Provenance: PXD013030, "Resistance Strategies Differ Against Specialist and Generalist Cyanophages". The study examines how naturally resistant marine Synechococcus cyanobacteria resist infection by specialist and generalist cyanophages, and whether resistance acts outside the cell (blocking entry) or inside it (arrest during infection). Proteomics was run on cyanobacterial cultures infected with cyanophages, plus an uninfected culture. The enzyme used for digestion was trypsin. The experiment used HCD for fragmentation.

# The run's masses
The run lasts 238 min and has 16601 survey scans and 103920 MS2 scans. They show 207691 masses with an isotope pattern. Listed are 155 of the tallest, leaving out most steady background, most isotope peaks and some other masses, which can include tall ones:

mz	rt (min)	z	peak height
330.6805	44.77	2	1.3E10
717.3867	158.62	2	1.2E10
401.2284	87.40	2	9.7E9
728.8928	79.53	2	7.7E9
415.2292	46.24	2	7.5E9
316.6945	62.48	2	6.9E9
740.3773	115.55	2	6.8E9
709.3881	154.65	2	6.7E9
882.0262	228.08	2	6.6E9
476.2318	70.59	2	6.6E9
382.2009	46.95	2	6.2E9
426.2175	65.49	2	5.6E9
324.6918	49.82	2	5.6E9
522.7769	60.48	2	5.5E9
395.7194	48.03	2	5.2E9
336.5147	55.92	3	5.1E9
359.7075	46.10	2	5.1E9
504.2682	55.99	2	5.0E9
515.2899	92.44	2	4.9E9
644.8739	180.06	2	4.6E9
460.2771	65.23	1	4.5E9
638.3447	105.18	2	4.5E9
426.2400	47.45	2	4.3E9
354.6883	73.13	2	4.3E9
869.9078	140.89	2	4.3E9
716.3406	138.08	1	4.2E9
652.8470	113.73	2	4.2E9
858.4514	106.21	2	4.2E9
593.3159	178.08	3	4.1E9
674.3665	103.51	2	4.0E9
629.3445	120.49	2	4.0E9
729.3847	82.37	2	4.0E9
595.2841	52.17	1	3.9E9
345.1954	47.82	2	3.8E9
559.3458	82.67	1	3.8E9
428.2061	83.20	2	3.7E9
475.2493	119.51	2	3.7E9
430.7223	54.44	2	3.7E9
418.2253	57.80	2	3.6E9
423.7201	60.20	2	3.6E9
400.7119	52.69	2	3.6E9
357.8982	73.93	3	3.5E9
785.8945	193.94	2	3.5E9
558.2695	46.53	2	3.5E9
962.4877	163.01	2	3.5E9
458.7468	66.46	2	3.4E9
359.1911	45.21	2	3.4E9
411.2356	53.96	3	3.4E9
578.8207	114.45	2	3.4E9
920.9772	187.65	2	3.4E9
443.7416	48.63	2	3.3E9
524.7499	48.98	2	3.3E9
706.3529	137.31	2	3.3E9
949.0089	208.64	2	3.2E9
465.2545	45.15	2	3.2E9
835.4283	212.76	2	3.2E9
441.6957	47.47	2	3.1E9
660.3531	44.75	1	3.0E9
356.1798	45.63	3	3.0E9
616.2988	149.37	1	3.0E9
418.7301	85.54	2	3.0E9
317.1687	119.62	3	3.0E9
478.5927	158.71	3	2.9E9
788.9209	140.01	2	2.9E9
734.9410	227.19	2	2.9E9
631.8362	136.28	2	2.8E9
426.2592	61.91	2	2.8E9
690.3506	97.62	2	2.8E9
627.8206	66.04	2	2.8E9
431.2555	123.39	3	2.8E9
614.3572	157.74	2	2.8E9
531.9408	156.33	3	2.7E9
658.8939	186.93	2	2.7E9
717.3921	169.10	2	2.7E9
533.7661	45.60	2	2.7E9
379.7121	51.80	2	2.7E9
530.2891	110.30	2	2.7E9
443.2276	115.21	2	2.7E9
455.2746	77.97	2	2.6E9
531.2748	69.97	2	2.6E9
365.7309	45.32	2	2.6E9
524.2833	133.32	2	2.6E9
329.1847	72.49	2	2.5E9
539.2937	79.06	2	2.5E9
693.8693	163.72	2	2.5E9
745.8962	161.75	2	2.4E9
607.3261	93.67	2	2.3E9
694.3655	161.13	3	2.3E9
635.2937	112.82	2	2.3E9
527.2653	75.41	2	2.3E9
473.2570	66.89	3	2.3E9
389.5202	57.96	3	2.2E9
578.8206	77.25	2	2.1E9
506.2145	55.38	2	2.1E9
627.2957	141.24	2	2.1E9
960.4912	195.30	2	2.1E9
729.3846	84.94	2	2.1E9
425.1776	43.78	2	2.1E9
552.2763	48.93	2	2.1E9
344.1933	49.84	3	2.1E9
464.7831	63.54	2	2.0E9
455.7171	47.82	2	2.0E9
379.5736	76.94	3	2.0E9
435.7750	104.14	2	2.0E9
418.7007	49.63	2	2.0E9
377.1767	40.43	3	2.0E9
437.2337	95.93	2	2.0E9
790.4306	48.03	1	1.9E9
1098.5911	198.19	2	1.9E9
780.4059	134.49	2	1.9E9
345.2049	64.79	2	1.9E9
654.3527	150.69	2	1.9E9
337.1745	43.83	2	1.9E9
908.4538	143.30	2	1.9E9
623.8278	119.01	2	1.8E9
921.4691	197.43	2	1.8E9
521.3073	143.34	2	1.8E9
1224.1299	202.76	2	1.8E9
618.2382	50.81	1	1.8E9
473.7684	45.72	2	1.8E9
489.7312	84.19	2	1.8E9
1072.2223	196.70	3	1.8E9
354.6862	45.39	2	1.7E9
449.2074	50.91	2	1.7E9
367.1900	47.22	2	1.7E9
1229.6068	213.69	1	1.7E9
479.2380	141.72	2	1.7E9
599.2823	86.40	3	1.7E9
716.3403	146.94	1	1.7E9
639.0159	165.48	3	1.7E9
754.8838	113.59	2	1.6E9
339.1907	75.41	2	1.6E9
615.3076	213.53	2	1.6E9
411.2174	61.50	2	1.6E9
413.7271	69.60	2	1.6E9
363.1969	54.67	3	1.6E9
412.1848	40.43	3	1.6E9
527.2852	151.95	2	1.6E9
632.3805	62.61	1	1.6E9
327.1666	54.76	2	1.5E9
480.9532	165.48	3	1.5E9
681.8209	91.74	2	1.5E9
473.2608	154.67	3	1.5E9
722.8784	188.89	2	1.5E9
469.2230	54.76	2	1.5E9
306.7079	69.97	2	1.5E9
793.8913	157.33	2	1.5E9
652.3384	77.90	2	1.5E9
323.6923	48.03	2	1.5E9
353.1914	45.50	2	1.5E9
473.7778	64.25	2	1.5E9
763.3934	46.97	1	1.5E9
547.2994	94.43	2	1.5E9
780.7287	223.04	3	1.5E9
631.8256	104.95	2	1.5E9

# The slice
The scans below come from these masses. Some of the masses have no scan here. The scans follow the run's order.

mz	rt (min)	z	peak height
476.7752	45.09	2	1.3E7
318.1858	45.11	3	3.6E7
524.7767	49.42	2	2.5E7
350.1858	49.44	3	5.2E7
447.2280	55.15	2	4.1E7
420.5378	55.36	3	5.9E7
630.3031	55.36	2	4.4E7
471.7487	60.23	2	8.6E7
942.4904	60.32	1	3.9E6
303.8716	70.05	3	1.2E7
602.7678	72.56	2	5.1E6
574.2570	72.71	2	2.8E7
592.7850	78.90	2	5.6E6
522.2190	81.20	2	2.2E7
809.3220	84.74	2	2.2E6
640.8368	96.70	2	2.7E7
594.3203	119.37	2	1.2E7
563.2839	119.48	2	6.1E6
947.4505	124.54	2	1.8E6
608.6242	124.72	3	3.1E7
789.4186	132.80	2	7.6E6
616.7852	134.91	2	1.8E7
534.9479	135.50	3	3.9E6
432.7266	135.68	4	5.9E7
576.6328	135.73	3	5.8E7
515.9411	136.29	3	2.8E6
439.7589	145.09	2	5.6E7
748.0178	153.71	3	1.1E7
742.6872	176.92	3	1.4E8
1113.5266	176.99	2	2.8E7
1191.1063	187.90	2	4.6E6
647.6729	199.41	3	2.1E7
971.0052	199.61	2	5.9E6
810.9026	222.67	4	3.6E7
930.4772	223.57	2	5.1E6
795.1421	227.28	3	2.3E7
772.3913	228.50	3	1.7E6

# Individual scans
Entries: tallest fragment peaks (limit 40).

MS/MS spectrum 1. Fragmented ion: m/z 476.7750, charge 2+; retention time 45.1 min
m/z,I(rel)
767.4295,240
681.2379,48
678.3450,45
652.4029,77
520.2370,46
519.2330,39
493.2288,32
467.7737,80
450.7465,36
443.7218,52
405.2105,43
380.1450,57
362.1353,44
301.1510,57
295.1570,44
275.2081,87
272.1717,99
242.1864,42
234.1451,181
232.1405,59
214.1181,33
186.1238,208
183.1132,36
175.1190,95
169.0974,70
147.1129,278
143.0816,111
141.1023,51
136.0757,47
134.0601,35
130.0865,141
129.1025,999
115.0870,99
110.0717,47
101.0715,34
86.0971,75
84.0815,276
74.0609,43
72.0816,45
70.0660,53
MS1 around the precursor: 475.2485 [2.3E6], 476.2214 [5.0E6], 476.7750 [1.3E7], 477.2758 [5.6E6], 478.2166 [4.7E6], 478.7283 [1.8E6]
Fragment assignments:
| m/z | ion |
|---|---|
| 147.1129 | y1 +K |
| 275.2081 | y2 +K |
| 652.4029 | y5 +TYL |
| 767.4295 | y6 +D |
| 186.1238 | b2 +GK |
| 301.1510 | b3 +D |
| 678.3450 | b6 +TYL |
| 129.1025 | y1-H2O |
| 130.0865 | y1-NH3 |
| 169.0974 | b2-NH3 |
| 467.7737 | prec-H2O^2 |
| 362.1353 | int(DTY-H2O) |
| 380.1450 | int(DTY) |
| 493.2288 | int(DTYL) |
| 74.0609 | imm(T) |
| 84.0815 | imm(K-NH3) |
| 86.0971 | imm(L/I) |
| 136.0757 | imm(Y) |
Call: GKDTYLKK
Certainty: 0.90
Other candidates: none in contention

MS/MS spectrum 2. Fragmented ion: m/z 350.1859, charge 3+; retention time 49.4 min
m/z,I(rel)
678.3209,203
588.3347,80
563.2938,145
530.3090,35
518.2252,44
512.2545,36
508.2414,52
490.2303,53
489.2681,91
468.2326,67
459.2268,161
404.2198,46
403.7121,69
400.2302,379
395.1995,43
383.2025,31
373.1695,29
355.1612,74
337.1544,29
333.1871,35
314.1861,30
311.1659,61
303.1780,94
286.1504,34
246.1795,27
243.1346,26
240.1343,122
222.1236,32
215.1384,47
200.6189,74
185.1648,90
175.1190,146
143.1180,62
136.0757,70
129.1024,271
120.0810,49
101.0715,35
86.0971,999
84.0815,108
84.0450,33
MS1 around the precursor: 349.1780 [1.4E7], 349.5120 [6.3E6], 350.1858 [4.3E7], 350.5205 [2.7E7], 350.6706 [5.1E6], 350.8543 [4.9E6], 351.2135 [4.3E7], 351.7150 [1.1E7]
Fragment assignments:
| m/z | ion |
|---|---|
| 175.1190 | y1 +R |
| 303.1780 | y2 +Q |
| 400.2302 | y3 +P |
| 200.6189 | y3^2 |
| 563.2938 | y4 +Y |
| 678.3209 | y5 +D |
| 403.7121 | y6^2 +K |
| 468.2326 | y7^2 +E |
| 243.1346 | b2 +IE |
| 286.1504 | y2-NH3 |
| 383.2025 | y3-NH3 |
| 395.1995 | y6-NH3^2 |
| 459.2268 | y7-H2O^2 |
| 215.1384 | a2 |
| 355.1612 | int(EKD-H2O) |
| 373.1695 | int(EKD) |
| 84.0450 | imm(E-H2O) |
| 84.0815 | imm(K-NH3) |
| 86.0971 | imm(L/I) |
| 101.0715 | imm(Q) |
| 136.0757 | imm(Y) |
Call: IEKDYPQR
Certainty: 0.99
Other candidates: none in contention

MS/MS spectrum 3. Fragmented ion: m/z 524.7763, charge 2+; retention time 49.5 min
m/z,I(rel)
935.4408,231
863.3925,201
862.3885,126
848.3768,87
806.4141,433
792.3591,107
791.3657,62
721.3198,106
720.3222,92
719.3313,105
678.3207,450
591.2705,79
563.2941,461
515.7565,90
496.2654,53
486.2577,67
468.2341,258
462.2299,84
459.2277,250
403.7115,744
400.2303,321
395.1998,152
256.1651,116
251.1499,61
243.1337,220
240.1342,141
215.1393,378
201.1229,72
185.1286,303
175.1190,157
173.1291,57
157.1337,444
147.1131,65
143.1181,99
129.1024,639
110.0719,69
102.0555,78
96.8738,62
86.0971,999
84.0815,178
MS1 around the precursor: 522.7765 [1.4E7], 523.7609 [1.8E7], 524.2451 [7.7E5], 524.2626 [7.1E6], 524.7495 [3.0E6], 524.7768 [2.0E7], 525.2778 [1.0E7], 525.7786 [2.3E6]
The same neutral mass as scan 2, at another charge and at about the same time. Shared peaks include that scan's b2, y1, y3, y4, y5, y6^2 and y7^2.
Fragment assignments:
| m/z | ion |
|---|---|
| 175.1190 | y1 +R |
| 400.2303 | y3 +PQ |
| 563.2941 | y4 +Y |
| 678.3207 | y5 +D |
| 806.4141 | y6 +K |
| 403.7115 | y6^2 |
| 468.2341 | y7^2 +E |
| 243.1337 | b2 +IE |
| 486.2577 | b4 +KD |
| 395.1998 | y6-NH3^2 |
| 459.2277 | y7-H2O^2 |
| 215.1393 | a2 |
| 84.0815 | imm(K-NH3) |
| 86.0971 | imm(L/I) |
| 102.0555 | imm(E) |
Call: IEKDYPQR
Certainty: 0.99
Other candidates: none in contention
Probably co-isolated: LSEQETGER, 2+, precursor 524.75. Ions: b2 201.1229, y4 462.2299, y5 591.2705, y6 719.3313, y7 848.3768

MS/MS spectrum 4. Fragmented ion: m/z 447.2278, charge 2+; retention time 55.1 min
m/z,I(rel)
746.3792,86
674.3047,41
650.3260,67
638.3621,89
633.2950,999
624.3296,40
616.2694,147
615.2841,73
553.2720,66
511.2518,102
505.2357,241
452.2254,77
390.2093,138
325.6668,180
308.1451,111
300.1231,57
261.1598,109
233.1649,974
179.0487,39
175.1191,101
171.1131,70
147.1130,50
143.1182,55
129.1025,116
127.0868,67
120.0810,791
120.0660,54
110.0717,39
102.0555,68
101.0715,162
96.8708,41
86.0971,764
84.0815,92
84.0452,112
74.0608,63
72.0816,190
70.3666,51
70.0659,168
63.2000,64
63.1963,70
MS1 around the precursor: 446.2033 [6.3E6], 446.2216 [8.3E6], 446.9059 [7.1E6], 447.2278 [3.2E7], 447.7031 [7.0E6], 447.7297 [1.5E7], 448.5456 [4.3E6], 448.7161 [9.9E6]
Fragment assignments:
| m/z | ion |
|---|---|
| 175.1191 | y1 +R |
| 390.2093 | y3 +NT |
| 505.2357 | y4 +D |
| 633.2950 | y5 +Q |
| 746.3792 | y6 +I |
| 261.1598 | b2 +FI |
| 615.2841 | y5-H2O |
| 616.2694 | y5-NH3 |
| 308.1451 | y5-H2O^2 |
| 233.1649 | a2 |
| 74.0608 | imm(T) |
| 84.0452 | imm(Q-NH3) |
| 86.0971 | imm(L/I) |
| 101.0715 | imm(Q) |
| 120.0810 | imm(F) |
Call: FIQDNTR
Certainty: 0.99
Other candidates: none in contention

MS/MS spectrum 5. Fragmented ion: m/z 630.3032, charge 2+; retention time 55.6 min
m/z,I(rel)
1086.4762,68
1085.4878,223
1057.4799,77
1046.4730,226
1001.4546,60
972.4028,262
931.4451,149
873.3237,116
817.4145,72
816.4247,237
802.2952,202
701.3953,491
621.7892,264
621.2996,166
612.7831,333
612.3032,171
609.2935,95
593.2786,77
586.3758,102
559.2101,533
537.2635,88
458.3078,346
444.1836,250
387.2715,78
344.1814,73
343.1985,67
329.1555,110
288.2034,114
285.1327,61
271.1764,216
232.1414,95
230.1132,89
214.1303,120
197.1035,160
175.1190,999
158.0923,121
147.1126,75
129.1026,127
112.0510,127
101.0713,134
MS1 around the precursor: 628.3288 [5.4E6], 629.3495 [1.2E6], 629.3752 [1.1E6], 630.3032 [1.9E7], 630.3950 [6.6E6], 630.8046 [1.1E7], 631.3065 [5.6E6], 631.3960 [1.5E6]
Fragment assignments:
| m/z | ion |
|---|---|
| 175.1190 | y1 +R |
| 288.2034 | y2 +I |
| 387.2715 | y3 +V |
| 458.3078 | y4 +A |
| 701.3953 | y6 +NE |
| 816.4247 | y7 +D |
| 931.4451 | y8 +D |
| 1046.4730 | y9 +D |
| 214.1303 | b2 +GR |
| 329.1555 | b3 +D |
| 444.1836 | b4 +D |
| 559.2101 | b5 +D |
| 802.2952 | b7 +NE |
| 873.3237 | b8 +A |
| 972.4028 | b9 +V |
| 1085.4878 | b10 +I |
| 158.0923 | y1-NH3 |
| 271.1764 | y2-NH3 |
| 593.2786 | y10-NH3^2 |
| 197.1035 | b2-NH3 |
| 621.2996 | prec-H2O^2 |
| 621.7892 | prec-NH3^2 |
Call: GRDDDNEAVIR
Certainty: 0.99
Other candidates: none in contention

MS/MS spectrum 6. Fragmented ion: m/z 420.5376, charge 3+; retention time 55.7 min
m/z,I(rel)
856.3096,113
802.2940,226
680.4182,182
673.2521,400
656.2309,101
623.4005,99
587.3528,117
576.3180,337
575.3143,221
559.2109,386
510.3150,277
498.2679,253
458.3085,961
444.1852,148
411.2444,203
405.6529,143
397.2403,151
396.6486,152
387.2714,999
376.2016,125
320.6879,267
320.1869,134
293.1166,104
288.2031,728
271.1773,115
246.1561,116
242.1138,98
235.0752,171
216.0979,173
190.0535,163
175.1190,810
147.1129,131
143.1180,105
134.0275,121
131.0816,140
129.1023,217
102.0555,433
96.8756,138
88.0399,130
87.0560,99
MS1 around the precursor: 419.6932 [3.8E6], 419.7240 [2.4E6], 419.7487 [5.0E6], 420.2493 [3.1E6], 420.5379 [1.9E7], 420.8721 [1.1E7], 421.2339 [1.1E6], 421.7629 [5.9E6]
Same neutral mass as scan 5, at another charge and at about the same time. Recurring here: scan 5's b4, b5, b7, y1, y2, y3 and y4.
Fragment assignments:
| m/z | ion |
|---|---|
| 175.1190 | y1 +R |
| 288.2031 | y2 +I |
| 387.2714 | y3 +V |
| 458.3085 | y4 +A |
| 587.3528 | y5 +E |
| 444.1852 | b4 |
| 559.2109 | b5 +D |
| 673.2521 | b6 +N |
| 802.2940 | b7 +E |
| 271.1773 | y2-NH3 |
| 656.2309 | b6-NH3 |
| 856.3096 | b8-NH3 |
| 87.0560 | imm(N) |
| 88.0399 | imm(D) |
| 102.0555 | imm(E) |
Call: GRDDDNEAVIR
Certainty: 0.99
Other candidates: none in contention

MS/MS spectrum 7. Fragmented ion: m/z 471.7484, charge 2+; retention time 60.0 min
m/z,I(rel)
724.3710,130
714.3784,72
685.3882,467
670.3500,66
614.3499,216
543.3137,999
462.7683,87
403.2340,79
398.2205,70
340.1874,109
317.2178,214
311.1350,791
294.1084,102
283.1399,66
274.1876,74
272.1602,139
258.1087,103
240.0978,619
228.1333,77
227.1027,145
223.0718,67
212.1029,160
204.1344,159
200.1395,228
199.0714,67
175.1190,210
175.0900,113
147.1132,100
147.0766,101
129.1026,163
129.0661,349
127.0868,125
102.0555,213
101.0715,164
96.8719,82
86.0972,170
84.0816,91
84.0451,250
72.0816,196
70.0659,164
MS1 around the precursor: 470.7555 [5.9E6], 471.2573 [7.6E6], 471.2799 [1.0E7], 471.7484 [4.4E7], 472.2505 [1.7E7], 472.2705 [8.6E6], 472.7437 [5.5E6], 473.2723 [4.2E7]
Fragment assignments:
| m/z | ion |
|---|---|
| 147.1132 | y1 +K |
| 204.1344 | y2 +G |
| 317.2178 | y3 +L |
| 543.3137 | y5 +PE |
| 272.1602 | y5^2 |
| 614.3499 | y6 +A |
| 685.3882 | y7 +A |
| 258.1087 | b2 +EQ |
| 129.1026 | y1-H2O |
| 398.2205 | y8-H2O^2 |
| 240.0978 | b2-H2O |
| 311.1350 | b3-H2O |
| 102.0555 | a1 |
| 227.1027 | int(PE) |
| 340.1874 | int(PEL) |
| 70.0659 | imm(P) |
| 84.0451 | imm(E-H2O) |
| 84.0816 | imm(K-NH3) |
| 86.0972 | imm(L/I) |
| 101.0715 | imm(Q) |
Call: EQAAPELGK
Certainty: 0.99
Other candidates: none in contention

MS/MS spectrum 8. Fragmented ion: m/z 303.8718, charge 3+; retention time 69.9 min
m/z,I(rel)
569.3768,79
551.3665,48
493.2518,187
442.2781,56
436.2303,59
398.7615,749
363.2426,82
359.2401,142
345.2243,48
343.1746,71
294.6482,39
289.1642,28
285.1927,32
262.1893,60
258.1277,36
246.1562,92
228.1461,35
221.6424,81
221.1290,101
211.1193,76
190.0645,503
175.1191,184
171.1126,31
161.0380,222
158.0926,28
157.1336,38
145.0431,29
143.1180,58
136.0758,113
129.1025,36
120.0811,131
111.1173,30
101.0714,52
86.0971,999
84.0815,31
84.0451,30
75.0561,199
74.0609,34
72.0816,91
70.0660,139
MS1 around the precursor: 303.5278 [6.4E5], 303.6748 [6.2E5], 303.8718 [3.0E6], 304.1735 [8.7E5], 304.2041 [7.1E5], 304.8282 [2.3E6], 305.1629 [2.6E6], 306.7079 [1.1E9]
Fragment assignments:
| m/z | ion |
|---|---|
| 175.1191 | y1 +R |
| 246.1562 | y2 +A |
| 359.2401 | y3 +I |
| 569.3768 | y5 +PL |
| 285.1927 | y5^2 |
| 363.2426 | y6^2 +R |
| 398.7615 | y7^2 +A |
| 551.3665 | b5 |
| 158.0926 | y1-NH3 |
| 228.1461 | y2-H2O |
| 157.1336 | a2 |
| 70.0660 | imm(P) |
| 86.0971 | imm(L/I) |
Call: LARPLIAR
Certainty: 0.99
Other candidates: none in contention

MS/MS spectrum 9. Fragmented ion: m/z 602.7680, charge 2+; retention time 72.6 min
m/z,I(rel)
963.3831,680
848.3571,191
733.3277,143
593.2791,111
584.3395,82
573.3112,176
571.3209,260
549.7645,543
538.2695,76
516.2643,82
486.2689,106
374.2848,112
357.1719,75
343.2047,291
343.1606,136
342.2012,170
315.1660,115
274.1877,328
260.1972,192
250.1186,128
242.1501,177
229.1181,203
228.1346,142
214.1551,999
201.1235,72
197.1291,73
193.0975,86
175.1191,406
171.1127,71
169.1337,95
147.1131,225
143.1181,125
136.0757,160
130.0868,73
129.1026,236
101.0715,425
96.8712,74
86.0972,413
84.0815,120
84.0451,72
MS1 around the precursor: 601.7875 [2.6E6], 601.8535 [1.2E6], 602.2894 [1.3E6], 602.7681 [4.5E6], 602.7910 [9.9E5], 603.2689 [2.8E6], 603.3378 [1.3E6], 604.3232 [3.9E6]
Fragment assignments:
| m/z | ion |
|---|---|
| 175.1191 | y1 +R |
| 274.1877 | y2 +V |
| 486.2689 | y4 +PD |
| 733.3277 | y6 +C(cam)S |
| 848.3571 | y7 +D |
| 963.3831 | y8 +D |
| 242.1501 | b2 +(cam)-AL |
| 101.0715 | a1 |
| 214.1551 | a2 |
| 201.1235 | int(LD-CO) |
| 229.1181 | int(LD) |
| 86.0972 | imm(L/I) |
Call: (cam)-ALDDC(cam)SPDVR
Certainty: 0.60
Other candidates: none in contention

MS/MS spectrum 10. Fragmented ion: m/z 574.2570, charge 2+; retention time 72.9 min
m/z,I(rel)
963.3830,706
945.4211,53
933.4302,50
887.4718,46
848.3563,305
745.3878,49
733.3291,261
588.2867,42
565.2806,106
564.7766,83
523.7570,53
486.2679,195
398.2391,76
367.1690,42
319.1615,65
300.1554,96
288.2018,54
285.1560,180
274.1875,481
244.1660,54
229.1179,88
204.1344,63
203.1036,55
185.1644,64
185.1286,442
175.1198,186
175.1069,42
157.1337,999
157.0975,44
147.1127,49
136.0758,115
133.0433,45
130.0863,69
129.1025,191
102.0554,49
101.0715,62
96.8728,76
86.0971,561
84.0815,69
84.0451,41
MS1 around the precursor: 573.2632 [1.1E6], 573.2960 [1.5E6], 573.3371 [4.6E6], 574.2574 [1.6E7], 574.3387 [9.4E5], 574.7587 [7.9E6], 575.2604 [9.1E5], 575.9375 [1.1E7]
Fragment assignments:
| m/z | ion |
|---|---|
| 175.1198 | y1 +R |
| 274.1875 | y2 +V |
| 486.2679 | y4 +PD |
| 733.3291 | y6 +C(cam)S |
| 367.1690 | y6^2 |
| 848.3563 | y7 +D |
| 963.3830 | y8 +D |
| 185.1286 | b2 +AL |
| 300.1554 | b3 +D |
| 157.1337 | a2 |
| 229.1179 | int(LD) |
| 86.0971 | imm(L/I) |
| 133.0433 | imm(C(cam)) |
Call: ALDDC(cam)SPDVR
Certainty: 0.99
Other candidates: none in contention

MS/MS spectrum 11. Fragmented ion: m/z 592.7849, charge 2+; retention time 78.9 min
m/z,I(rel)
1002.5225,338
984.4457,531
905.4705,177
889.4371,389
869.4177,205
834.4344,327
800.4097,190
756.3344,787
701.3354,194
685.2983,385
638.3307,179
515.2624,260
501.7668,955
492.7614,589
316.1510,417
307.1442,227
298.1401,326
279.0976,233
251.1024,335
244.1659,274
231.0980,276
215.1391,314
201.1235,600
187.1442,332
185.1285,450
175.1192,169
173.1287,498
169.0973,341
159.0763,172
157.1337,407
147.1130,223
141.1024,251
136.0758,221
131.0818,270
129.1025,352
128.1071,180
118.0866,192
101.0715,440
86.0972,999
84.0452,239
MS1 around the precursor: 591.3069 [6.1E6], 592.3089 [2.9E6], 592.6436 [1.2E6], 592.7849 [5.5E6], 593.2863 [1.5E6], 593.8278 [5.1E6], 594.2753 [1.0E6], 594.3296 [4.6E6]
Fragment assignments:
| m/z | ion |
|---|---|
| 147.1130 | y1 +K |
| 307.1442 | y2 +C(cam) |
| 685.2983 | y5 +SYQ |
| 756.3344 | y6 +A |
| 869.4177 | y7 +I |
| 984.4457 | y8 +D |
| 201.1235 | b2 +VT |
| 316.1510 | b3 +D |
| 129.1025 | y1-H2O |
| 298.1401 | b3-H2O |
| 173.1287 | a2 |
| 84.0452 | imm(Q-NH3) |
| 86.0972 | imm(L/I) |
| 101.0715 | imm(Q) |
| 136.0758 | imm(Y) |
Call: VTDIASYQC(cam)K
Certainty: 0.99
Other candidates: none in contention

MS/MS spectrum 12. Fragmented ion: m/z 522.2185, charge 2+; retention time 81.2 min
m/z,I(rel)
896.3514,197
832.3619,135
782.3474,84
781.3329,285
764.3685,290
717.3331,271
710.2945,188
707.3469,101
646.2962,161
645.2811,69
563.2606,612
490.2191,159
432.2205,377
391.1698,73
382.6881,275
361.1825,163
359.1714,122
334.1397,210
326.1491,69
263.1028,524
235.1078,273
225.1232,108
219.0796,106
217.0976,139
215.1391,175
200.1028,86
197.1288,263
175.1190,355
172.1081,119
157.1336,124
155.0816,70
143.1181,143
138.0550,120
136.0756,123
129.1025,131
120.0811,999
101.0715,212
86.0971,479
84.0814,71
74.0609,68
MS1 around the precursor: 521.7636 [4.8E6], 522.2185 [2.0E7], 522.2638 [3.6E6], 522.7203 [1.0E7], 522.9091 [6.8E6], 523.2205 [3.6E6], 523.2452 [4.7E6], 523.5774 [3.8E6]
Fragment assignments:
| m/z | ion |
|---|---|
| 175.1190 | y1 +R |
| 361.1825 | y3 +AD |
| 432.2205 | y4 +A |
| 563.2606 | y5 +M |
| 710.2945 | y6 +M(ox) |
| 781.3329 | y7 +A |
| 391.1698 | y7^2 |
| 896.3514 | y8 +D |
| 263.1028 | b2 +FD |
| 334.1397 | b3 +A |
| 646.2962 | y6-CH4SO |
| 717.3331 | y7-CH4SO |
| 359.1714 | y7-CH4SO^2 |
| 832.3619 | y8-CH4SO |
| 235.1078 | a2 |
| 490.2191 | prec-CH4SO^2 |
| 219.0796 | int(AM(ox)) |
| 120.0811 | imm(F) |
Call: FDAM(ox)MAADR
Certainty: 0.98
Other candidates: none in contention

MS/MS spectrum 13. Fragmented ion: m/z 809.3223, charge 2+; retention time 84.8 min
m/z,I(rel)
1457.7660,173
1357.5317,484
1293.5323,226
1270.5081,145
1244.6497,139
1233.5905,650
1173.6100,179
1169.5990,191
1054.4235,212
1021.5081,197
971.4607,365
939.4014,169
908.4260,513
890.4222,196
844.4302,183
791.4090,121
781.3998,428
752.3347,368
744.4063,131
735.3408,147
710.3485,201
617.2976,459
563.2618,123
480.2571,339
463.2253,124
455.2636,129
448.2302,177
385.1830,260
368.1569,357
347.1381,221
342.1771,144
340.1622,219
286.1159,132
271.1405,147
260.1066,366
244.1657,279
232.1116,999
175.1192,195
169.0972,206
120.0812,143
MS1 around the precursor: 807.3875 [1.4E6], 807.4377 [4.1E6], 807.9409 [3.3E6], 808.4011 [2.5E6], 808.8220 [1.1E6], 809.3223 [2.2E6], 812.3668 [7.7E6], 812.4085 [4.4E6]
Fragment assignments:
| m/z | ion |
|---|---|
| 175.1192 | y1 +R |
| 448.2302 | y3 +WS |
| 563.2618 | y4 +D |
| 735.3408 | y6 +TA |
| 939.4014 | y8 +GM(ox) |
| 1054.4235 | y9 +D |
| 1270.5081 | y11 +SE |
| 1357.5317 | y12 +S |
| 260.1066 | b2 +C(cam)V |
| 347.1381 | b3 +S |
| 1293.5323 | y12-CH4SO |
| 232.1116 | a2 |
Call: C(cam)VSSEDGM(ox)TADWSR at M+1
Certainty: 0.99
Other candidates: none in contention

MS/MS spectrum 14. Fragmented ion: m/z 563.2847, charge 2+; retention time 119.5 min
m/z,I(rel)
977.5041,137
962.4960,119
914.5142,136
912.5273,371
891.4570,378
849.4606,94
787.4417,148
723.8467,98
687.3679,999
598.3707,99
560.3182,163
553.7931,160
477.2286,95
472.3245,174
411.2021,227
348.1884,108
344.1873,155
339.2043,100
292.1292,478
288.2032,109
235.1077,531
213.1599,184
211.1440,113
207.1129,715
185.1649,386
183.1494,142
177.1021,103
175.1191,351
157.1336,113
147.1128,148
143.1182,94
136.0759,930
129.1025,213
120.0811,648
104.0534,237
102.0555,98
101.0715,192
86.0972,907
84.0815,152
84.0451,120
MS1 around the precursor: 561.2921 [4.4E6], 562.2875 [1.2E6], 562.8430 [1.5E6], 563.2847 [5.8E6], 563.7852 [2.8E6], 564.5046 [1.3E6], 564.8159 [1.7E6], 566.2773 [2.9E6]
Fragment assignments:
| m/z | ion |
|---|---|
| 147.1128 | y1 +K |
| 348.1884 | y3 +NS |
| 477.2286 | y4 +E |
| 687.3679 | y6 +PL |
| 344.1873 | y6^2 |
| 891.4570 | y8 +GF |
| 962.4960 | y9 +A |
| 235.1077 | b2 +YA |
| 292.1292 | b3 +G |
| 129.1025 | y1-H2O |
| 207.1129 | a2 |
| 183.1494 | int(PL-CO) |
| 211.1440 | int(PL) |
| 84.0451 | imm(E-H2O) |
| 84.0815 | imm(K-NH3) |
| 86.0972 | imm(L/I) |
| 102.0555 | imm(E) |
| 120.0811 | imm(F) |
| 136.0759 | imm(Y) |
Call: YAGFPLENSK
Certainty: 0.99
Other candidates: none in contention

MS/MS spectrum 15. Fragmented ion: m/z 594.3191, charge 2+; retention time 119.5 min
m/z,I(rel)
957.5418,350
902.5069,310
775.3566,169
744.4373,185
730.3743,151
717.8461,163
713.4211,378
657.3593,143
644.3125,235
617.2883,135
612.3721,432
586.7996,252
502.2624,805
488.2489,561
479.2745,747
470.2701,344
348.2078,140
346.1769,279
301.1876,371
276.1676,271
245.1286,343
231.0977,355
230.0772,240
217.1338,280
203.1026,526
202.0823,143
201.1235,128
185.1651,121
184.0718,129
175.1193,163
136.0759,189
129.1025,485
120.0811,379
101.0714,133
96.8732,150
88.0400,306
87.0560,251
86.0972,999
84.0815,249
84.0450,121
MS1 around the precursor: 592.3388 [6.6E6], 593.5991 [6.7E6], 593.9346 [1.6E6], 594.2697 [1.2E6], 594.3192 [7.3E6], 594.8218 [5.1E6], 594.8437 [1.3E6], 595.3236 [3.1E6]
Fragment assignments:
| m/z | ion |
|---|---|
| 301.1876 | y3 +PGK |
| 612.3721 | y6 +PLT |
| 713.4211 | y7 +T |
| 957.5418 | y9 +PF |
| 479.2745 | y9^2 |
| 231.0977 | b2 +TE |
| 129.1025 | y1-H2O |
| 348.2078 | y7-H2O^2 |
| 470.2701 | y9-H2O^2 |
| 203.1026 | a2 |
| 217.1338 | int(PF-CO) |
| 245.1286 | int(PF) |
| 346.1769 | int(PFT) |
| 657.3593 | int(PFTPLT) |
| 84.0450 | imm(E-H2O) |
| 84.0815 | imm(K-NH3) |
| 86.0972 | imm(L/I) |
| 120.0811 | imm(F) |
Call: TEPFTPLTPGK
Certainty: 0.90
Other candidates: none in contention

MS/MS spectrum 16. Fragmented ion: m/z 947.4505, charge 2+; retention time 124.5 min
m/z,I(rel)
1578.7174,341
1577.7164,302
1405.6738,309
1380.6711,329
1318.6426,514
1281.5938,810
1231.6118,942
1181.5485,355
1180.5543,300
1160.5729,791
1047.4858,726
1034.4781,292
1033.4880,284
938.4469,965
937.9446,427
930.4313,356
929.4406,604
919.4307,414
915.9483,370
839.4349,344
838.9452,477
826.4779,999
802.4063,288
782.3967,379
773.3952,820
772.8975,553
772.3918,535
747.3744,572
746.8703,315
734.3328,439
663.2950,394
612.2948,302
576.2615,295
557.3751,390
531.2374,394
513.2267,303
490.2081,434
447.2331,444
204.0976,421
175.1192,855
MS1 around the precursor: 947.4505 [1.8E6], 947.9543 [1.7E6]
Fragment assignments:
| m/z | ion |
|---|---|
| 204.0976 | y2 +GQ |
| 576.2615 | y6 |
| 663.2950 | y7 +S |
| 734.3328 | y8 +A |
| 490.2081 | b4 |
| 919.4307 | b9 |
| 1047.4858 | b10 +Q |
| 1160.5729 | b11 +I |
| 1231.6118 | b12 +A |
| 1318.6426 | b13 +S |
| 1405.6738 | b14 +S |
| 1577.7164 | b16 +GD |
| 938.4469 | prec-H2O^2 |
| 1578.7174 | b16+i |
Call: RSMN(deam)GVTTAQIASSGDLGQ
Certainty: 0.90
Other candidates: none in contention

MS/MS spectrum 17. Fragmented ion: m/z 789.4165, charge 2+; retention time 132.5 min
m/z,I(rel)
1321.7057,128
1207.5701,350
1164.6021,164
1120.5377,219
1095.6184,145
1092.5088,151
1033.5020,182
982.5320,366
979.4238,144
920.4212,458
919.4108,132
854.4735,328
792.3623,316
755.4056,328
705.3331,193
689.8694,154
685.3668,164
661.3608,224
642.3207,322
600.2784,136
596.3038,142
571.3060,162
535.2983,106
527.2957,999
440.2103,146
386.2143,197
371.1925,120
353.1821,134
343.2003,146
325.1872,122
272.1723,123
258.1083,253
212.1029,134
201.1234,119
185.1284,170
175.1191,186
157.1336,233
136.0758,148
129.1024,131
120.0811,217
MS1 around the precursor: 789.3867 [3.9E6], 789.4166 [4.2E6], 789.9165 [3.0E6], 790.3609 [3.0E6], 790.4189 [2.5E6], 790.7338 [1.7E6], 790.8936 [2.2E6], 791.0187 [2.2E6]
Fragment assignments:
| m/z | ion |
|---|---|
| 175.1191 | y1 +R |
| 527.2957 | y5 |
| 642.3207 | y6 +D |
| 755.4056 | y7 +I |
| 854.4735 | y8 +V |
| 982.5320 | y9 +Q |
| 1095.6184 | y10 +L |
| 1321.7057 | y12 +PE |
| 661.3608 | y12^2 |
| 689.8694 | y13^2 +G |
| 596.3038 | b7 |
| 353.1821 | int(PSPA) |
Call: GAAGPELQVIDPSPAR
Certainty: 0.99
Other candidates: none in contention
Probably co-isolated: EAGLSSIQSGFDNPR, 2+, precursor 789.38. Ions: b3 258.1083, y2 272.1723, b4 371.1925, y3 386.2143, y6 705.3331, y7 792.3623, y8 920.4212, y9 1033.5020, y10 1120.5377, y11 1207.5701

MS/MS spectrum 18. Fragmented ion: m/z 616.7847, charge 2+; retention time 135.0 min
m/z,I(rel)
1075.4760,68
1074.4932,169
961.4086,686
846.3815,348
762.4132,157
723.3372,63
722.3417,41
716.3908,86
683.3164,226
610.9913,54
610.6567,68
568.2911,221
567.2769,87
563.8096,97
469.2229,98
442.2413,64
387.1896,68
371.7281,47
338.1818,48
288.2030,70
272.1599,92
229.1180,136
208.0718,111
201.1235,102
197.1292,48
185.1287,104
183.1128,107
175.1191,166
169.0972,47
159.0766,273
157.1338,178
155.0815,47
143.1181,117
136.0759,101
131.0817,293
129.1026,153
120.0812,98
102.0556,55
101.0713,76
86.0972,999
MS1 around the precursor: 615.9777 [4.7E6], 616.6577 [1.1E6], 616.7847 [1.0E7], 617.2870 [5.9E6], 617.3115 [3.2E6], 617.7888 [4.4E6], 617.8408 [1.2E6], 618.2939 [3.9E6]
Fragment assignments:
| m/z | ion |
|---|---|
| 175.1191 | y1 +R |
| 338.1818 | y2 +Y |
| 469.2229 | y3 +M |
| 568.2911 | y4 +V |
| 683.3164 | y5 +D |
| 846.3815 | y6 +Y |
| 961.4086 | y7 +D |
| 1074.4932 | y8 +I |
| 159.0766 | b2 +SA |
| 272.1599 | b3 +I |
| 387.1896 | b4 +D |
| 131.0817 | a2 |
| 157.1338 | int(AI-CO) |
| 185.1287 | int(AI) |
| 201.1235 | int(ID-CO) |
| 229.1180 | int(ID) |
| 86.0972 | imm(L/I) |
| 136.0759 | imm(Y) |
Call: SAIDYDVMYR
Certainty: 0.99
Other candidates: none in contention

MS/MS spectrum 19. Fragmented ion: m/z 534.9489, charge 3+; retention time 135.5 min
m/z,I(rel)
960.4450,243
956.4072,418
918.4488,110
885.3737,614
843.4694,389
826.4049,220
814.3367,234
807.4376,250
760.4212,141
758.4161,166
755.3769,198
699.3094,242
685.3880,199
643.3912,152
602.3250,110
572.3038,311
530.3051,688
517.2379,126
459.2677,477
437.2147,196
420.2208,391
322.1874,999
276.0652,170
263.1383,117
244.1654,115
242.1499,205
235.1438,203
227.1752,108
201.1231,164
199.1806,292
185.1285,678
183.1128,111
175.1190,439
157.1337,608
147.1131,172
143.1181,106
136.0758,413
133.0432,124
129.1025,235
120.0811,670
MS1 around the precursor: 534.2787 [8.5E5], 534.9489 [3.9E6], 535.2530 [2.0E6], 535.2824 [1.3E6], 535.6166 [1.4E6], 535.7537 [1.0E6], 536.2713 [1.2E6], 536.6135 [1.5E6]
Fragment assignments:
| m/z | ion |
|---|---|
| 175.1190 | y1 +R |
| 459.2677 | y4 +GQV |
| 530.3051 | y5 +A |
| 643.3912 | y6 +L |
| 758.4161 | y7 +D |
| 918.4488 | y8 +C(cam) |
| 572.3038 | b5 |
| 685.3880 | b6 +I |
| 960.4450 | b8 +C(cam)D |
| 242.1499 | int(LAG) |
| 133.0432 | imm(C(cam)) |
Call: ATK(cam)DVIC(cam)DLAGQVR
Certainty: 0.40
Other candidates: (cam)-ATKDVIC(cam)DLAGQVR, probability 0.20; ATKD(cam)VIC(cam)DLAGQVR, probability 0.10

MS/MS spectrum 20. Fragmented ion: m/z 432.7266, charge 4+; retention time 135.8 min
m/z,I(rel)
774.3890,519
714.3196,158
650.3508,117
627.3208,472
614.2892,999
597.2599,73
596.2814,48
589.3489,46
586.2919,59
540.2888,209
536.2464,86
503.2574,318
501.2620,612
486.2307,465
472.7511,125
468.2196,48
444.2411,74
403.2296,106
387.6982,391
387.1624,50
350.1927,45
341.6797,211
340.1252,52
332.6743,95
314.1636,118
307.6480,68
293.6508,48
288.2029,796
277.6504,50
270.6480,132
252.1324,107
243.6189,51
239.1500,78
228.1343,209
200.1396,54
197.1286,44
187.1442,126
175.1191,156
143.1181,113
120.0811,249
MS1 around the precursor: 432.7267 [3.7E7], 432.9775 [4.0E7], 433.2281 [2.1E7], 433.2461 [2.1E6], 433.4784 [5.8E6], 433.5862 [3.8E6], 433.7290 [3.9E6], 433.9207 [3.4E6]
Fragment assignments:
| m/z | ion |
|---|---|
| 175.1191 | y1 +R |
| 288.2029 | y2 +I |
| 403.2296 | y3 +D |
| 540.2888 | y4 +H |
| 270.6480 | y4^2 |
| 627.3208 | y5 +S |
| 314.1636 | y5^2 |
| 774.3890 | y6 +F |
| 387.6982 | y6^2 |
| 444.2411 | y7^2 +I |
| 472.7511 | y8^2 +G |
| 501.2620 | y9^2 +G |
| 486.2307 | b4 |
| 243.6189 | b4^2 |
| 614.2892 | b5 +Q |
| 307.6480 | b5^2 |
| 239.1500 | b2-NH3 |
| 120.0811 | b2-NH3^2 |
| 468.2196 | b4-H2O |
| 596.2814 | b5-H2O |
| 597.2599 | b5-NH3 |
| 586.2919 | b11-NH3^2 |
| 228.1343 | int(LGG) |
| 340.1252 | int(SHD) |
| 387.1624 | int(RDD) |
Call: VRDDQLGGIFSHDIR
Certainty: 0.99
Other candidates: none in contention

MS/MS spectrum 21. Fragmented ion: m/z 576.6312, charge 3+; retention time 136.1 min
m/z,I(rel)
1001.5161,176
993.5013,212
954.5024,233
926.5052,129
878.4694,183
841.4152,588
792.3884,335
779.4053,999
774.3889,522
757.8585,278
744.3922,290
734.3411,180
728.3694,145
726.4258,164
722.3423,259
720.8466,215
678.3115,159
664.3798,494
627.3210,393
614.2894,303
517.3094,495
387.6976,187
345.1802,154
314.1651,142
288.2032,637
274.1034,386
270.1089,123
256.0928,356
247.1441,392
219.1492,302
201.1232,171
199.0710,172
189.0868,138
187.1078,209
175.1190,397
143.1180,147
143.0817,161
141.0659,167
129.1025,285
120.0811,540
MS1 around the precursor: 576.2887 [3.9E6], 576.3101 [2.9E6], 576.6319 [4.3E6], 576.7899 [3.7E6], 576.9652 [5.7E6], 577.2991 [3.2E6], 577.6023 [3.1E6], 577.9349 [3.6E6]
The same neutral mass as scan 20, at another charge and at about the same time. Recurring here: that scan's b5, y1, y2, y5, y5^2, y6 and y6^2.
Fragment assignments:
| m/z | ion |
|---|---|
| 175.1190 | y1 +R |
| 288.2032 | y2 +I |
| 627.3210 | y5 +SHD |
| 314.1651 | y5^2 |
| 774.3889 | y6 +F |
| 387.6976 | y6^2 |
| 1001.5161 | y9 +GGI |
| 614.2894 | b5 |
| 841.4152 | b8 +LGG |
| 954.5024 | b9 +I |
| 720.8466 | b13^2 |
| 120.0811 | b2-NH3^2 |
| 926.5052 | a9 |
Call: VRDDQLGGIFSHDIR
Certainty: 0.99
Other candidates: none in contention

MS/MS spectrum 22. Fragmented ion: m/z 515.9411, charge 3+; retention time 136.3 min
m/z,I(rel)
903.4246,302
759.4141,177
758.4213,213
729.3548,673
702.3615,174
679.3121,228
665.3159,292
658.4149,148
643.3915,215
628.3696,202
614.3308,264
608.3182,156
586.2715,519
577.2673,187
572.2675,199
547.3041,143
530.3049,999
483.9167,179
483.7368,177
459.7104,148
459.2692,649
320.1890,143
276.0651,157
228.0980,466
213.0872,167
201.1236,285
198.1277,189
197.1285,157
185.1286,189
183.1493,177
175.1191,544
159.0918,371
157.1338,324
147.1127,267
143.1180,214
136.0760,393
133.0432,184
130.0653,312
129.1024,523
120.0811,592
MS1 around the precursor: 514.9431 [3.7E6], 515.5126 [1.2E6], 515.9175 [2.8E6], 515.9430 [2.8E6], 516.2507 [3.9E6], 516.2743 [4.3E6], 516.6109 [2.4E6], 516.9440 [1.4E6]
Fragment assignments:
| m/z | ion |
|---|---|
| 175.1191 | y1 +R |
| 459.2692 | y4 +GQV |
| 530.3049 | y5 +A |
| 643.3915 | y6 +L |
| 758.4213 | y7 +D |
| 628.3696 | b6 |
| 903.4246 | b8 +C(cam)D |
| 133.0432 | imm(C(cam)) |
Call: ATKDVIC(cam)DLAGQVR
Certainty: 0.90
Other candidates: none in contention

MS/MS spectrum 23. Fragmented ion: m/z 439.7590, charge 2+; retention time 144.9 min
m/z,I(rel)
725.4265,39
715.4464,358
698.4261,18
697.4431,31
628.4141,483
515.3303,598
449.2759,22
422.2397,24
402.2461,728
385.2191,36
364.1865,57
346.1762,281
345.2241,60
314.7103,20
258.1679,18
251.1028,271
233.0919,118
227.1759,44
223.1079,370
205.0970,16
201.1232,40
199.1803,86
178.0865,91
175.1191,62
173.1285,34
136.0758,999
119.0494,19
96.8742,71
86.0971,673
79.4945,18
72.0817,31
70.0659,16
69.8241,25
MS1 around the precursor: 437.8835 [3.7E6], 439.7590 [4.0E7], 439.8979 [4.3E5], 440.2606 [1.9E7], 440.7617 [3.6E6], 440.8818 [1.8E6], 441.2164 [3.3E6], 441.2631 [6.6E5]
Fragment assignments:
| m/z | ion |
|---|---|
| 175.1191 | y1 +R |
| 345.2241 | y3 +GL |
| 402.2461 | y4 +G |
| 515.3303 | y5 +L |
| 258.1679 | y5^2 |
| 628.4141 | y6 +L |
| 314.7103 | y6^2 |
| 715.4464 | y7 +S |
| 251.1028 | b2 +YS |
| 364.1865 | b3 +L |
| 385.2191 | y4-NH3 |
| 698.4261 | y7-NH3 |
| 233.0919 | b2-H2O |
| 346.1762 | b3-H2O |
| 223.1079 | a2 |
| 173.1285 | int(SL-CO) |
| 199.1803 | int(LL-CO) |
| 201.1232 | int(SL) |
| 227.1759 | int(LL) |
| 86.0971 | imm(L/I) |
| 136.0758 | imm(Y) |
Call: YSLLGGLR
Certainty: 0.99
Other candidates: none in contention

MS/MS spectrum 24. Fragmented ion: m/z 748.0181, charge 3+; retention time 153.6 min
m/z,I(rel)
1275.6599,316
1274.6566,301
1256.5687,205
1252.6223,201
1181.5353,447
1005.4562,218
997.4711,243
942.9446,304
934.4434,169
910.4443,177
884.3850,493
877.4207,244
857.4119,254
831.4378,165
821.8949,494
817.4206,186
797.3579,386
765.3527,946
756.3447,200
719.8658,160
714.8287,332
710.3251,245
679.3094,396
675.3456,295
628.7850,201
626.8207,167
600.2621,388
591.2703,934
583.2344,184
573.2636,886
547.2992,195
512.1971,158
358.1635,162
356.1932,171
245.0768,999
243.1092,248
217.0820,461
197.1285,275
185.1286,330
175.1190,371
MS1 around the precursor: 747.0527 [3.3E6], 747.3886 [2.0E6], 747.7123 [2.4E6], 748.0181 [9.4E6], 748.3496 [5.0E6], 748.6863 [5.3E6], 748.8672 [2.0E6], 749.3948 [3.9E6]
Fragment assignments:
| m/z | ion |
|---|---|
| 175.1190 | y1 +R |
| 573.2636 | y5 |
| 710.3251 | y6 +H |
| 797.3579 | y7 +S |
| 884.3850 | y8 +S |
| 997.4711 | y9 +L |
| 1256.5687 | y11 +GW(ox) |
| 628.7850 | y11^2 |
| 679.3094 | y12^2 +T |
| 714.8287 | y13^2 +A |
| 765.3527 | y14^2 +T |
| 821.8949 | y15^2 +I |
| 857.4119 | y16^2 +A |
| 942.9446 | y18^2 +GN |
| 245.0768 | b2 +DE |
| 358.1635 | b3 +L |
| 600.2621 | b6 +GNA |
| 1181.5353 | y10-H2O |
| 591.2703 | y10-H2O^2 |
| 756.3447 | y14-H2O^2 |
| 512.1971 | b5-NH3 |
| 583.2344 | b6-NH3 |
| 217.0820 | a2 |
| 185.1286 | int(AI) |
| 243.1092 | int(GNA) |
| 356.1932 | int(LGNA) |
Call: DELGNAITATGW(ox)LSSHPEGDR
Certainty: 0.75
Other candidates: none in contention

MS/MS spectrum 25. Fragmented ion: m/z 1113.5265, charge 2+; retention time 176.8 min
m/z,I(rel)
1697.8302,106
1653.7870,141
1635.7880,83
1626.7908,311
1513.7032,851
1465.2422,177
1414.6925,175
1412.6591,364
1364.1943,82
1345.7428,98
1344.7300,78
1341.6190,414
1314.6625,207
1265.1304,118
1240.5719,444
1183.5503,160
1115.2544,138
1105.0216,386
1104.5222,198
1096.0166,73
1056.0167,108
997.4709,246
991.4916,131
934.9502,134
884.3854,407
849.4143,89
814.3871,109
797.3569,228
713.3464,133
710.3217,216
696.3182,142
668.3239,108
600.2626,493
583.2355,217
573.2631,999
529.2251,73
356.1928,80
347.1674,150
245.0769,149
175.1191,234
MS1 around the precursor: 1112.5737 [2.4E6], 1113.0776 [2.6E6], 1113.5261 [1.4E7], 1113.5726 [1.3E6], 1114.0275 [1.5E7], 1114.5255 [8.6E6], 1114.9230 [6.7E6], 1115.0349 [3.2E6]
Fragment assignments:
| m/z | ion |
|---|---|
| 175.1191 | y1 +R |
| 347.1674 | y3 +GD |
| 573.2631 | y5 +PE |
| 710.3217 | y6 +H |
| 797.3569 | y7 +S |
| 884.3854 | y8 +S |
| 997.4709 | y9 +L |
| 1183.5503 | y10 +W |
| 1240.5719 | y11 +G |
| 1341.6190 | y12 +T |
| 1412.6591 | y13 +A |
| 1513.7032 | y14 +T |
| 1626.7908 | y15 +I |
| 1697.8302 | y16 +A |
| 849.4143 | y16^2 |
| 934.9502 | y18^2 +GN |
| 991.4916 | y19^2 +L |
| 1056.0167 | y20^2 +E |
| 245.0769 | b2 +DE |
| 529.2251 | b5 +LGN |
| 600.2626 | b6 +A |
| 713.3464 | b7 +I |
| 814.3871 | b8 +T |
| 1653.7870 | b16 |
| 583.2355 | b6-NH3 |
| 696.3182 | b7-NH3 |
| 1635.7880 | b16-H2O |
| 1104.5222 | prec-H2O^2 |
| 1105.0216 | prec-NH3^2 |
| 356.1928 | int(LGNA) |
Call: DELGNAITATGWLSSHPEGDR
Certainty: 0.99
Other candidates: none in contention

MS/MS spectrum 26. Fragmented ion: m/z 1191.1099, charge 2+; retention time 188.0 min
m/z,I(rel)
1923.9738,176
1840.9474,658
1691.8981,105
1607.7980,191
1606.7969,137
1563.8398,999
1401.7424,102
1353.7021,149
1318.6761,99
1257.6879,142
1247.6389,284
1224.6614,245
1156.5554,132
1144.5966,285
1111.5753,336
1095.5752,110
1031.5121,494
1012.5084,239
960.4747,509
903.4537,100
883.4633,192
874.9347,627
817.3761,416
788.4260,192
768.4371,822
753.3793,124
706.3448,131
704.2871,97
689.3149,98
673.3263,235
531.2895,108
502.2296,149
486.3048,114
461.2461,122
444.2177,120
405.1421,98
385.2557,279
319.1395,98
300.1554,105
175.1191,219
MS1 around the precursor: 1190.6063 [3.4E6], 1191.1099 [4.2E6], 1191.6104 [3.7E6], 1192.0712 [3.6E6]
Fragment assignments:
| m/z | ion |
|---|---|
| 175.1191 | y1 +R |
| 385.2557 | y3 +PL |
| 486.3048 | y4 +T |
| 768.4371 | y7 +PNA |
| 883.4633 | y8 +D |
| 1012.5084 | y9 +E |
| 1111.5753 | y10 +V |
| 1224.6614 | y11 +I |
| 1353.7021 | y12 +E |
| 1563.8398 | y14 +PL |
| 1691.8981 | y15 +Q |
| 300.1554 | b3 +IGE |
| 689.3149 | b6 +LM(ox)E |
| 817.3761 | b7 +Q |
| 1156.5554 | b10 +PLE |
| 753.3793 | b7-CH4SO |
| 405.1421 | int(M(ox)EQ) |
Call: IGELM(ox)EQPLEIVEDPNATPLR at M+1
Certainty: 0.99
Other candidates: none in contention

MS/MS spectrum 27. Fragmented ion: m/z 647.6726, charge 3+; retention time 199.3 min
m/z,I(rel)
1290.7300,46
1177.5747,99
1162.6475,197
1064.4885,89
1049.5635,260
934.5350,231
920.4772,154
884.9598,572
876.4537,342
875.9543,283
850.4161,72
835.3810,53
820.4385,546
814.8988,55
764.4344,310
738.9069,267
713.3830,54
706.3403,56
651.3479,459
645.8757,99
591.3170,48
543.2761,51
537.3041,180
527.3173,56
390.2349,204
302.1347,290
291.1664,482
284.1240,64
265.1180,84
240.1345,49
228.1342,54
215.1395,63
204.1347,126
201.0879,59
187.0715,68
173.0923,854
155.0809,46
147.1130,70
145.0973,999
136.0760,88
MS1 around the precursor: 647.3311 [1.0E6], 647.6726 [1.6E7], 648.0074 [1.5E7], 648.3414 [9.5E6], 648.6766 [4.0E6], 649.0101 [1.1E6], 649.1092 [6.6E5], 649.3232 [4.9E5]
Fragment assignments:
| m/z | ion |
|---|---|
| 147.1130 | y1 +K |
| 204.1347 | y2 +G |
| 291.1664 | y3 +S |
| 390.2349 | y4 +V |
| 537.3041 | y5 +F |
| 651.3479 | y6 +N |
| 764.4344 | y7 +L |
| 934.5350 | y9 +GL |
| 1049.5635 | y10 +D |
| 1162.6475 | y11 +L |
| 645.8757 | y12^2 +K |
| 738.9069 | y14^2 +GE |
| 820.4385 | y15^2 +Y |
| 884.9598 | y16^2 +E |
| 920.4772 | y17^2 +A |
| 173.0923 | b2 +TA |
| 302.1347 | b3 +E |
| 1064.4885 | b10 |
| 1177.5747 | b11 +L |
| 875.9543 | y16-H2O^2 |
| 876.4537 | y16-NH3^2 |
| 155.0809 | b2-H2O |
| 284.1240 | b3-H2O |
| 145.0973 | a2 |
| 187.0715 | int(GE) |
| 201.0879 | int(AE) |
| 228.1342 | int(LN) |
| 136.0760 | imm(Y) |
Call: TAEYGEKLDGLLNFVSGK
Certainty: 0.99
Other candidates: none in contention

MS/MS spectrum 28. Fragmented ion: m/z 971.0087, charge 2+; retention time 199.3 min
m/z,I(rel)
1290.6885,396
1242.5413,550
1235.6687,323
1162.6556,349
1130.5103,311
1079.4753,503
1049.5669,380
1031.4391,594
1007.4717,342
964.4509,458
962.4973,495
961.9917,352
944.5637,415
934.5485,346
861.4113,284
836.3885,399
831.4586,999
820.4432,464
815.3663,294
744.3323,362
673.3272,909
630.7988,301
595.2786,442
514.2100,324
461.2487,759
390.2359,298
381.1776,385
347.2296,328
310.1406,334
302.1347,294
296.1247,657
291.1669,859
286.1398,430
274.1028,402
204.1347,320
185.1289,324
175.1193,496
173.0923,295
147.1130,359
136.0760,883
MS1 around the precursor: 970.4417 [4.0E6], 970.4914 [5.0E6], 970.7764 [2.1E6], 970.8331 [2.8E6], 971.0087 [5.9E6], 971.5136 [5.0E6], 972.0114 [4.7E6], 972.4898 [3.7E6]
Same neutral mass as scan 27, in a different charge state and at about the same time. Recurring here: that scan's b3, y1, y2, y3, y4, y10, y11 and y15^2.
Fragment assignments:
| m/z | ion |
|---|---|
| 147.1130 | y1 +K |
| 204.1347 | y2 +G |
| 291.1669 | y3 +S |
| 390.2359 | y4 +V |
| 1049.5669 | y10 |
| 1162.6556 | y11 +L |
| 820.4432 | y15^2 |
| 173.0923 | b2 +TA |
| 302.1347 | b3 +E |
| 1007.4717 | b9 |
| 961.9917 | prec-H2O^2 |
| 962.4973 | prec-NH3^2 |
| 286.1398 | int(LDG) |
| 136.0760 | imm(Y) |
Call: TAEYGEKLDGLLNFVSGK
Certainty: 0.90
Other candidates: none in contention

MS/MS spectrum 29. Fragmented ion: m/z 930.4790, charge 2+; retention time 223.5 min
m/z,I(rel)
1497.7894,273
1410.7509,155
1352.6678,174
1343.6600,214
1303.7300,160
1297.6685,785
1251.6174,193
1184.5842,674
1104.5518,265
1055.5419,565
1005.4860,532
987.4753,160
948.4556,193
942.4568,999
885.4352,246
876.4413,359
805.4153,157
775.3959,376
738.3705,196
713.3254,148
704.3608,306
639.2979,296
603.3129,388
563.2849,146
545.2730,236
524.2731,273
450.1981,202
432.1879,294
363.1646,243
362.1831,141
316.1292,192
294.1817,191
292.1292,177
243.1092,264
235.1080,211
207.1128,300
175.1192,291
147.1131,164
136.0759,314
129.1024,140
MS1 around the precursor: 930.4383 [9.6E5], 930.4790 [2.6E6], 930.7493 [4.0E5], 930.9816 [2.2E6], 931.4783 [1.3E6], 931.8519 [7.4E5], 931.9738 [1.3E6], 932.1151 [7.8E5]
Fragment assignments:
| m/z | ion |
|---|---|
| 147.1131 | y1 +K |
| 294.1817 | y2 +F |
| 524.2731 | y4 +TE |
| 639.2979 | y5 +D |
| 738.3705 | y6 +V |
| 885.4352 | y7 +F |
| 942.4568 | y8 +G |
| 1055.5419 | y9 +L |
| 1184.5842 | y10 +E |
| 1297.6685 | y11 +L |
| 1410.7509 | y12 +L |
| 1497.7894 | y13 +S |
| 235.1080 | b2 +AY |
| 363.1646 | b3 +Q |
| 450.1981 | b4 +S |
| 563.2849 | b5 +L |
| 805.4153 | b7 +LE |
| 129.1024 | y1-H2O |
| 432.1879 | b4-H2O |
| 545.2730 | b5-H2O |
| 207.1128 | a2 |
| 292.1292 | int(YQ) |
| 136.0759 | imm(Y) |
Call: AYQSLLELGFVDTEFK
Certainty: 0.99
Other candidates: none in contention

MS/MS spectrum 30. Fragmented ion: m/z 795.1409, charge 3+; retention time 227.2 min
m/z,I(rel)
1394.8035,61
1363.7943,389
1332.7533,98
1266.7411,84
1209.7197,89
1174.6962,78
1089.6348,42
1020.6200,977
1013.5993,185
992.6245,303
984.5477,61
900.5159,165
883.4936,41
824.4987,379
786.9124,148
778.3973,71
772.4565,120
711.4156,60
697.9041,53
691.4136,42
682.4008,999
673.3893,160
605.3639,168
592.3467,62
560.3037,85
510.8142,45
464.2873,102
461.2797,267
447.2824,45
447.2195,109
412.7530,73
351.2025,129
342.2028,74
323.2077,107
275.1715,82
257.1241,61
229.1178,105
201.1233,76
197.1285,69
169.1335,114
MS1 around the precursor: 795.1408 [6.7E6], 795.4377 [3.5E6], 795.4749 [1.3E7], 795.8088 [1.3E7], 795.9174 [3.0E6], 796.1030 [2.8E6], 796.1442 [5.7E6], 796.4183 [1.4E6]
Fragment assignments:
| m/z | ion |
|---|---|
| 275.1715 | y3 +GAK |
| 447.2195 | y5 +GD |
| 560.3037 | y6 +L |
| 673.3893 | y7 +L |
| 772.4565 | y8 +V |
| 900.5159 | y9 +Q |
| 1013.5993 | y10 +L |
| 1209.7197 | y12 +PV |
| 605.3639 | y12^2 |
| 1266.7411 | y13 +G |
| 1363.7943 | y14 +P |
| 682.4008 | y14^2 |
| 201.1233 | b2 +SL |
| 711.4156 | b7 |
| 824.4987 | b8 +L |
| 412.7530 | b8^2 |
| 461.2797 | b9^2 +P |
| 1020.6200 | b10 +V |
| 510.8142 | b10^2 |
| 1174.6962 | b12 +PG |
| 883.4936 | y9-NH3 |
| 992.6245 | a10 |
| 169.1335 | int(PV-CO) |
| 197.1285 | int(PV) |
| 351.2025 | int(PVPG) |
| 464.2873 | int(PGPVL) |
| 592.3467 | int(PGPVLQ) |
Call: SLGRPSLLPVPGPVLQVLLGDGAK
Certainty: 0.99
Other candidates: none in contention

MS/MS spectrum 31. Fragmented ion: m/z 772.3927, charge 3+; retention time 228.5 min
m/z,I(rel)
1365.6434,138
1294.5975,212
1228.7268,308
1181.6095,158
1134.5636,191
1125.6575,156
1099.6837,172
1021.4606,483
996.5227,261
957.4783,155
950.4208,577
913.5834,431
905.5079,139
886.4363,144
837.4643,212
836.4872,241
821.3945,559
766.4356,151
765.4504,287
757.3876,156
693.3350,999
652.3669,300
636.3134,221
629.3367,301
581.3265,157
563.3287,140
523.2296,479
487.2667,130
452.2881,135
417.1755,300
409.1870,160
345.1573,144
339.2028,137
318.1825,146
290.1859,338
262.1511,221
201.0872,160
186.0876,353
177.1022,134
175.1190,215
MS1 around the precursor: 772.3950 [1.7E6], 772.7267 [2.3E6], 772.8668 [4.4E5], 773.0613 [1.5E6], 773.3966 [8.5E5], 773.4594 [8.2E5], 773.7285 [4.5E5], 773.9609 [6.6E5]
Fragment assignments:
| m/z | ion |
|---|---|
| 175.1190 | y1 +R |
| 262.1511 | y2 +S |
| 409.1870 | y3 +M(ox) |
| 523.2296 | y4 +N |
| 636.3134 | y5 +L |
| 693.3350 | y6 +G |
| 821.3945 | y7 +Q |
| 1134.5636 | y10 +LAE |
| 1294.5975 | y11 +C(cam) |
| 186.0876 | b2 +NA |
| 1181.6095 | b12 |
| 629.3367 | y6-CH4SO |
| 886.4363 | y8-CH4SO |
| 957.4783 | y9-CH4SO |
| 201.0872 | int(EA) |
| 339.2028 | int(PGAL) |
| 345.1573 | int(LAC(cam)) |
| 452.2881 | int(PGALL) |
| 581.3265 | int(PGALLE) |
Call: NAPGALLEALAC(cam)LAEQGLNM(ox)SR
Certainty: 0.99
Other candidates: none in contention

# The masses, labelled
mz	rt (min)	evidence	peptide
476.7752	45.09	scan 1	GKDTYLKK
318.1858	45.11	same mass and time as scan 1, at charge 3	GKDTYLKK
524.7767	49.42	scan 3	IEKDYPQR
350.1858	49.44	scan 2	IEKDYPQR
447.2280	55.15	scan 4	FIQDNTR
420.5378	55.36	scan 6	GRDDDNEAVIR
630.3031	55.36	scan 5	GRDDDNEAVIR
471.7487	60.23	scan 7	EQAAPELGK
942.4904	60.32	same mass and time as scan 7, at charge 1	EQAAPELGK
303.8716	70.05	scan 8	LARPLIAR
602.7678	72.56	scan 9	(cam)-ALDDC(cam)SPDVR (uncertain)
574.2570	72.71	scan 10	ALDDC(cam)SPDVR
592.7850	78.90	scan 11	VTDIASYQC(cam)K
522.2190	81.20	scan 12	FDAM(ox)MAADR
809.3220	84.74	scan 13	C(cam)VSSEDGM(ox)TADWSR at M+1
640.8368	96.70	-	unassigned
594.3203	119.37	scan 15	TEPFTPLTPGK
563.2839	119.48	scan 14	YAGFPLENSK
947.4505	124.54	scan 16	RSMN(deam)GVTTAQIASSGDLGQ
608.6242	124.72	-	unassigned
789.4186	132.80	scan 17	GAAGPELQVIDPSPAR
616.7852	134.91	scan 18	SAIDYDVMYR
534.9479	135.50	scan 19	ATK(cam)DVIC(cam)DLAGQVR (only a guess)
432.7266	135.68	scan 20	VRDDQLGGIFSHDIR
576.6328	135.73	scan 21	VRDDQLGGIFSHDIR
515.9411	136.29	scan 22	ATKDVIC(cam)DLAGQVR
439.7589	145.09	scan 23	YSLLGGLR
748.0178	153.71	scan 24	DELGNAITATGW(ox)LSSHPEGDR (uncertain)
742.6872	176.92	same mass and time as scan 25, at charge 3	DELGNAITATGWLSSHPEGDR
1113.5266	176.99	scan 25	DELGNAITATGWLSSHPEGDR
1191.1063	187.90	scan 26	IGELM(ox)EQPLEIVEDPNATPLR at M+1
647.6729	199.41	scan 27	TAEYGEKLDGLLNFVSGK
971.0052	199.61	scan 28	TAEYGEKLDGLLNFVSGK
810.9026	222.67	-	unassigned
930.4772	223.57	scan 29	AYQSLLELGFVDTEFK
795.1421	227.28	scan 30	SLGRPSLLPVPGPVLQVLLGDGAK
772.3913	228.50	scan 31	NAPGALLEALAC(cam)LAEQGLNM(ox)SR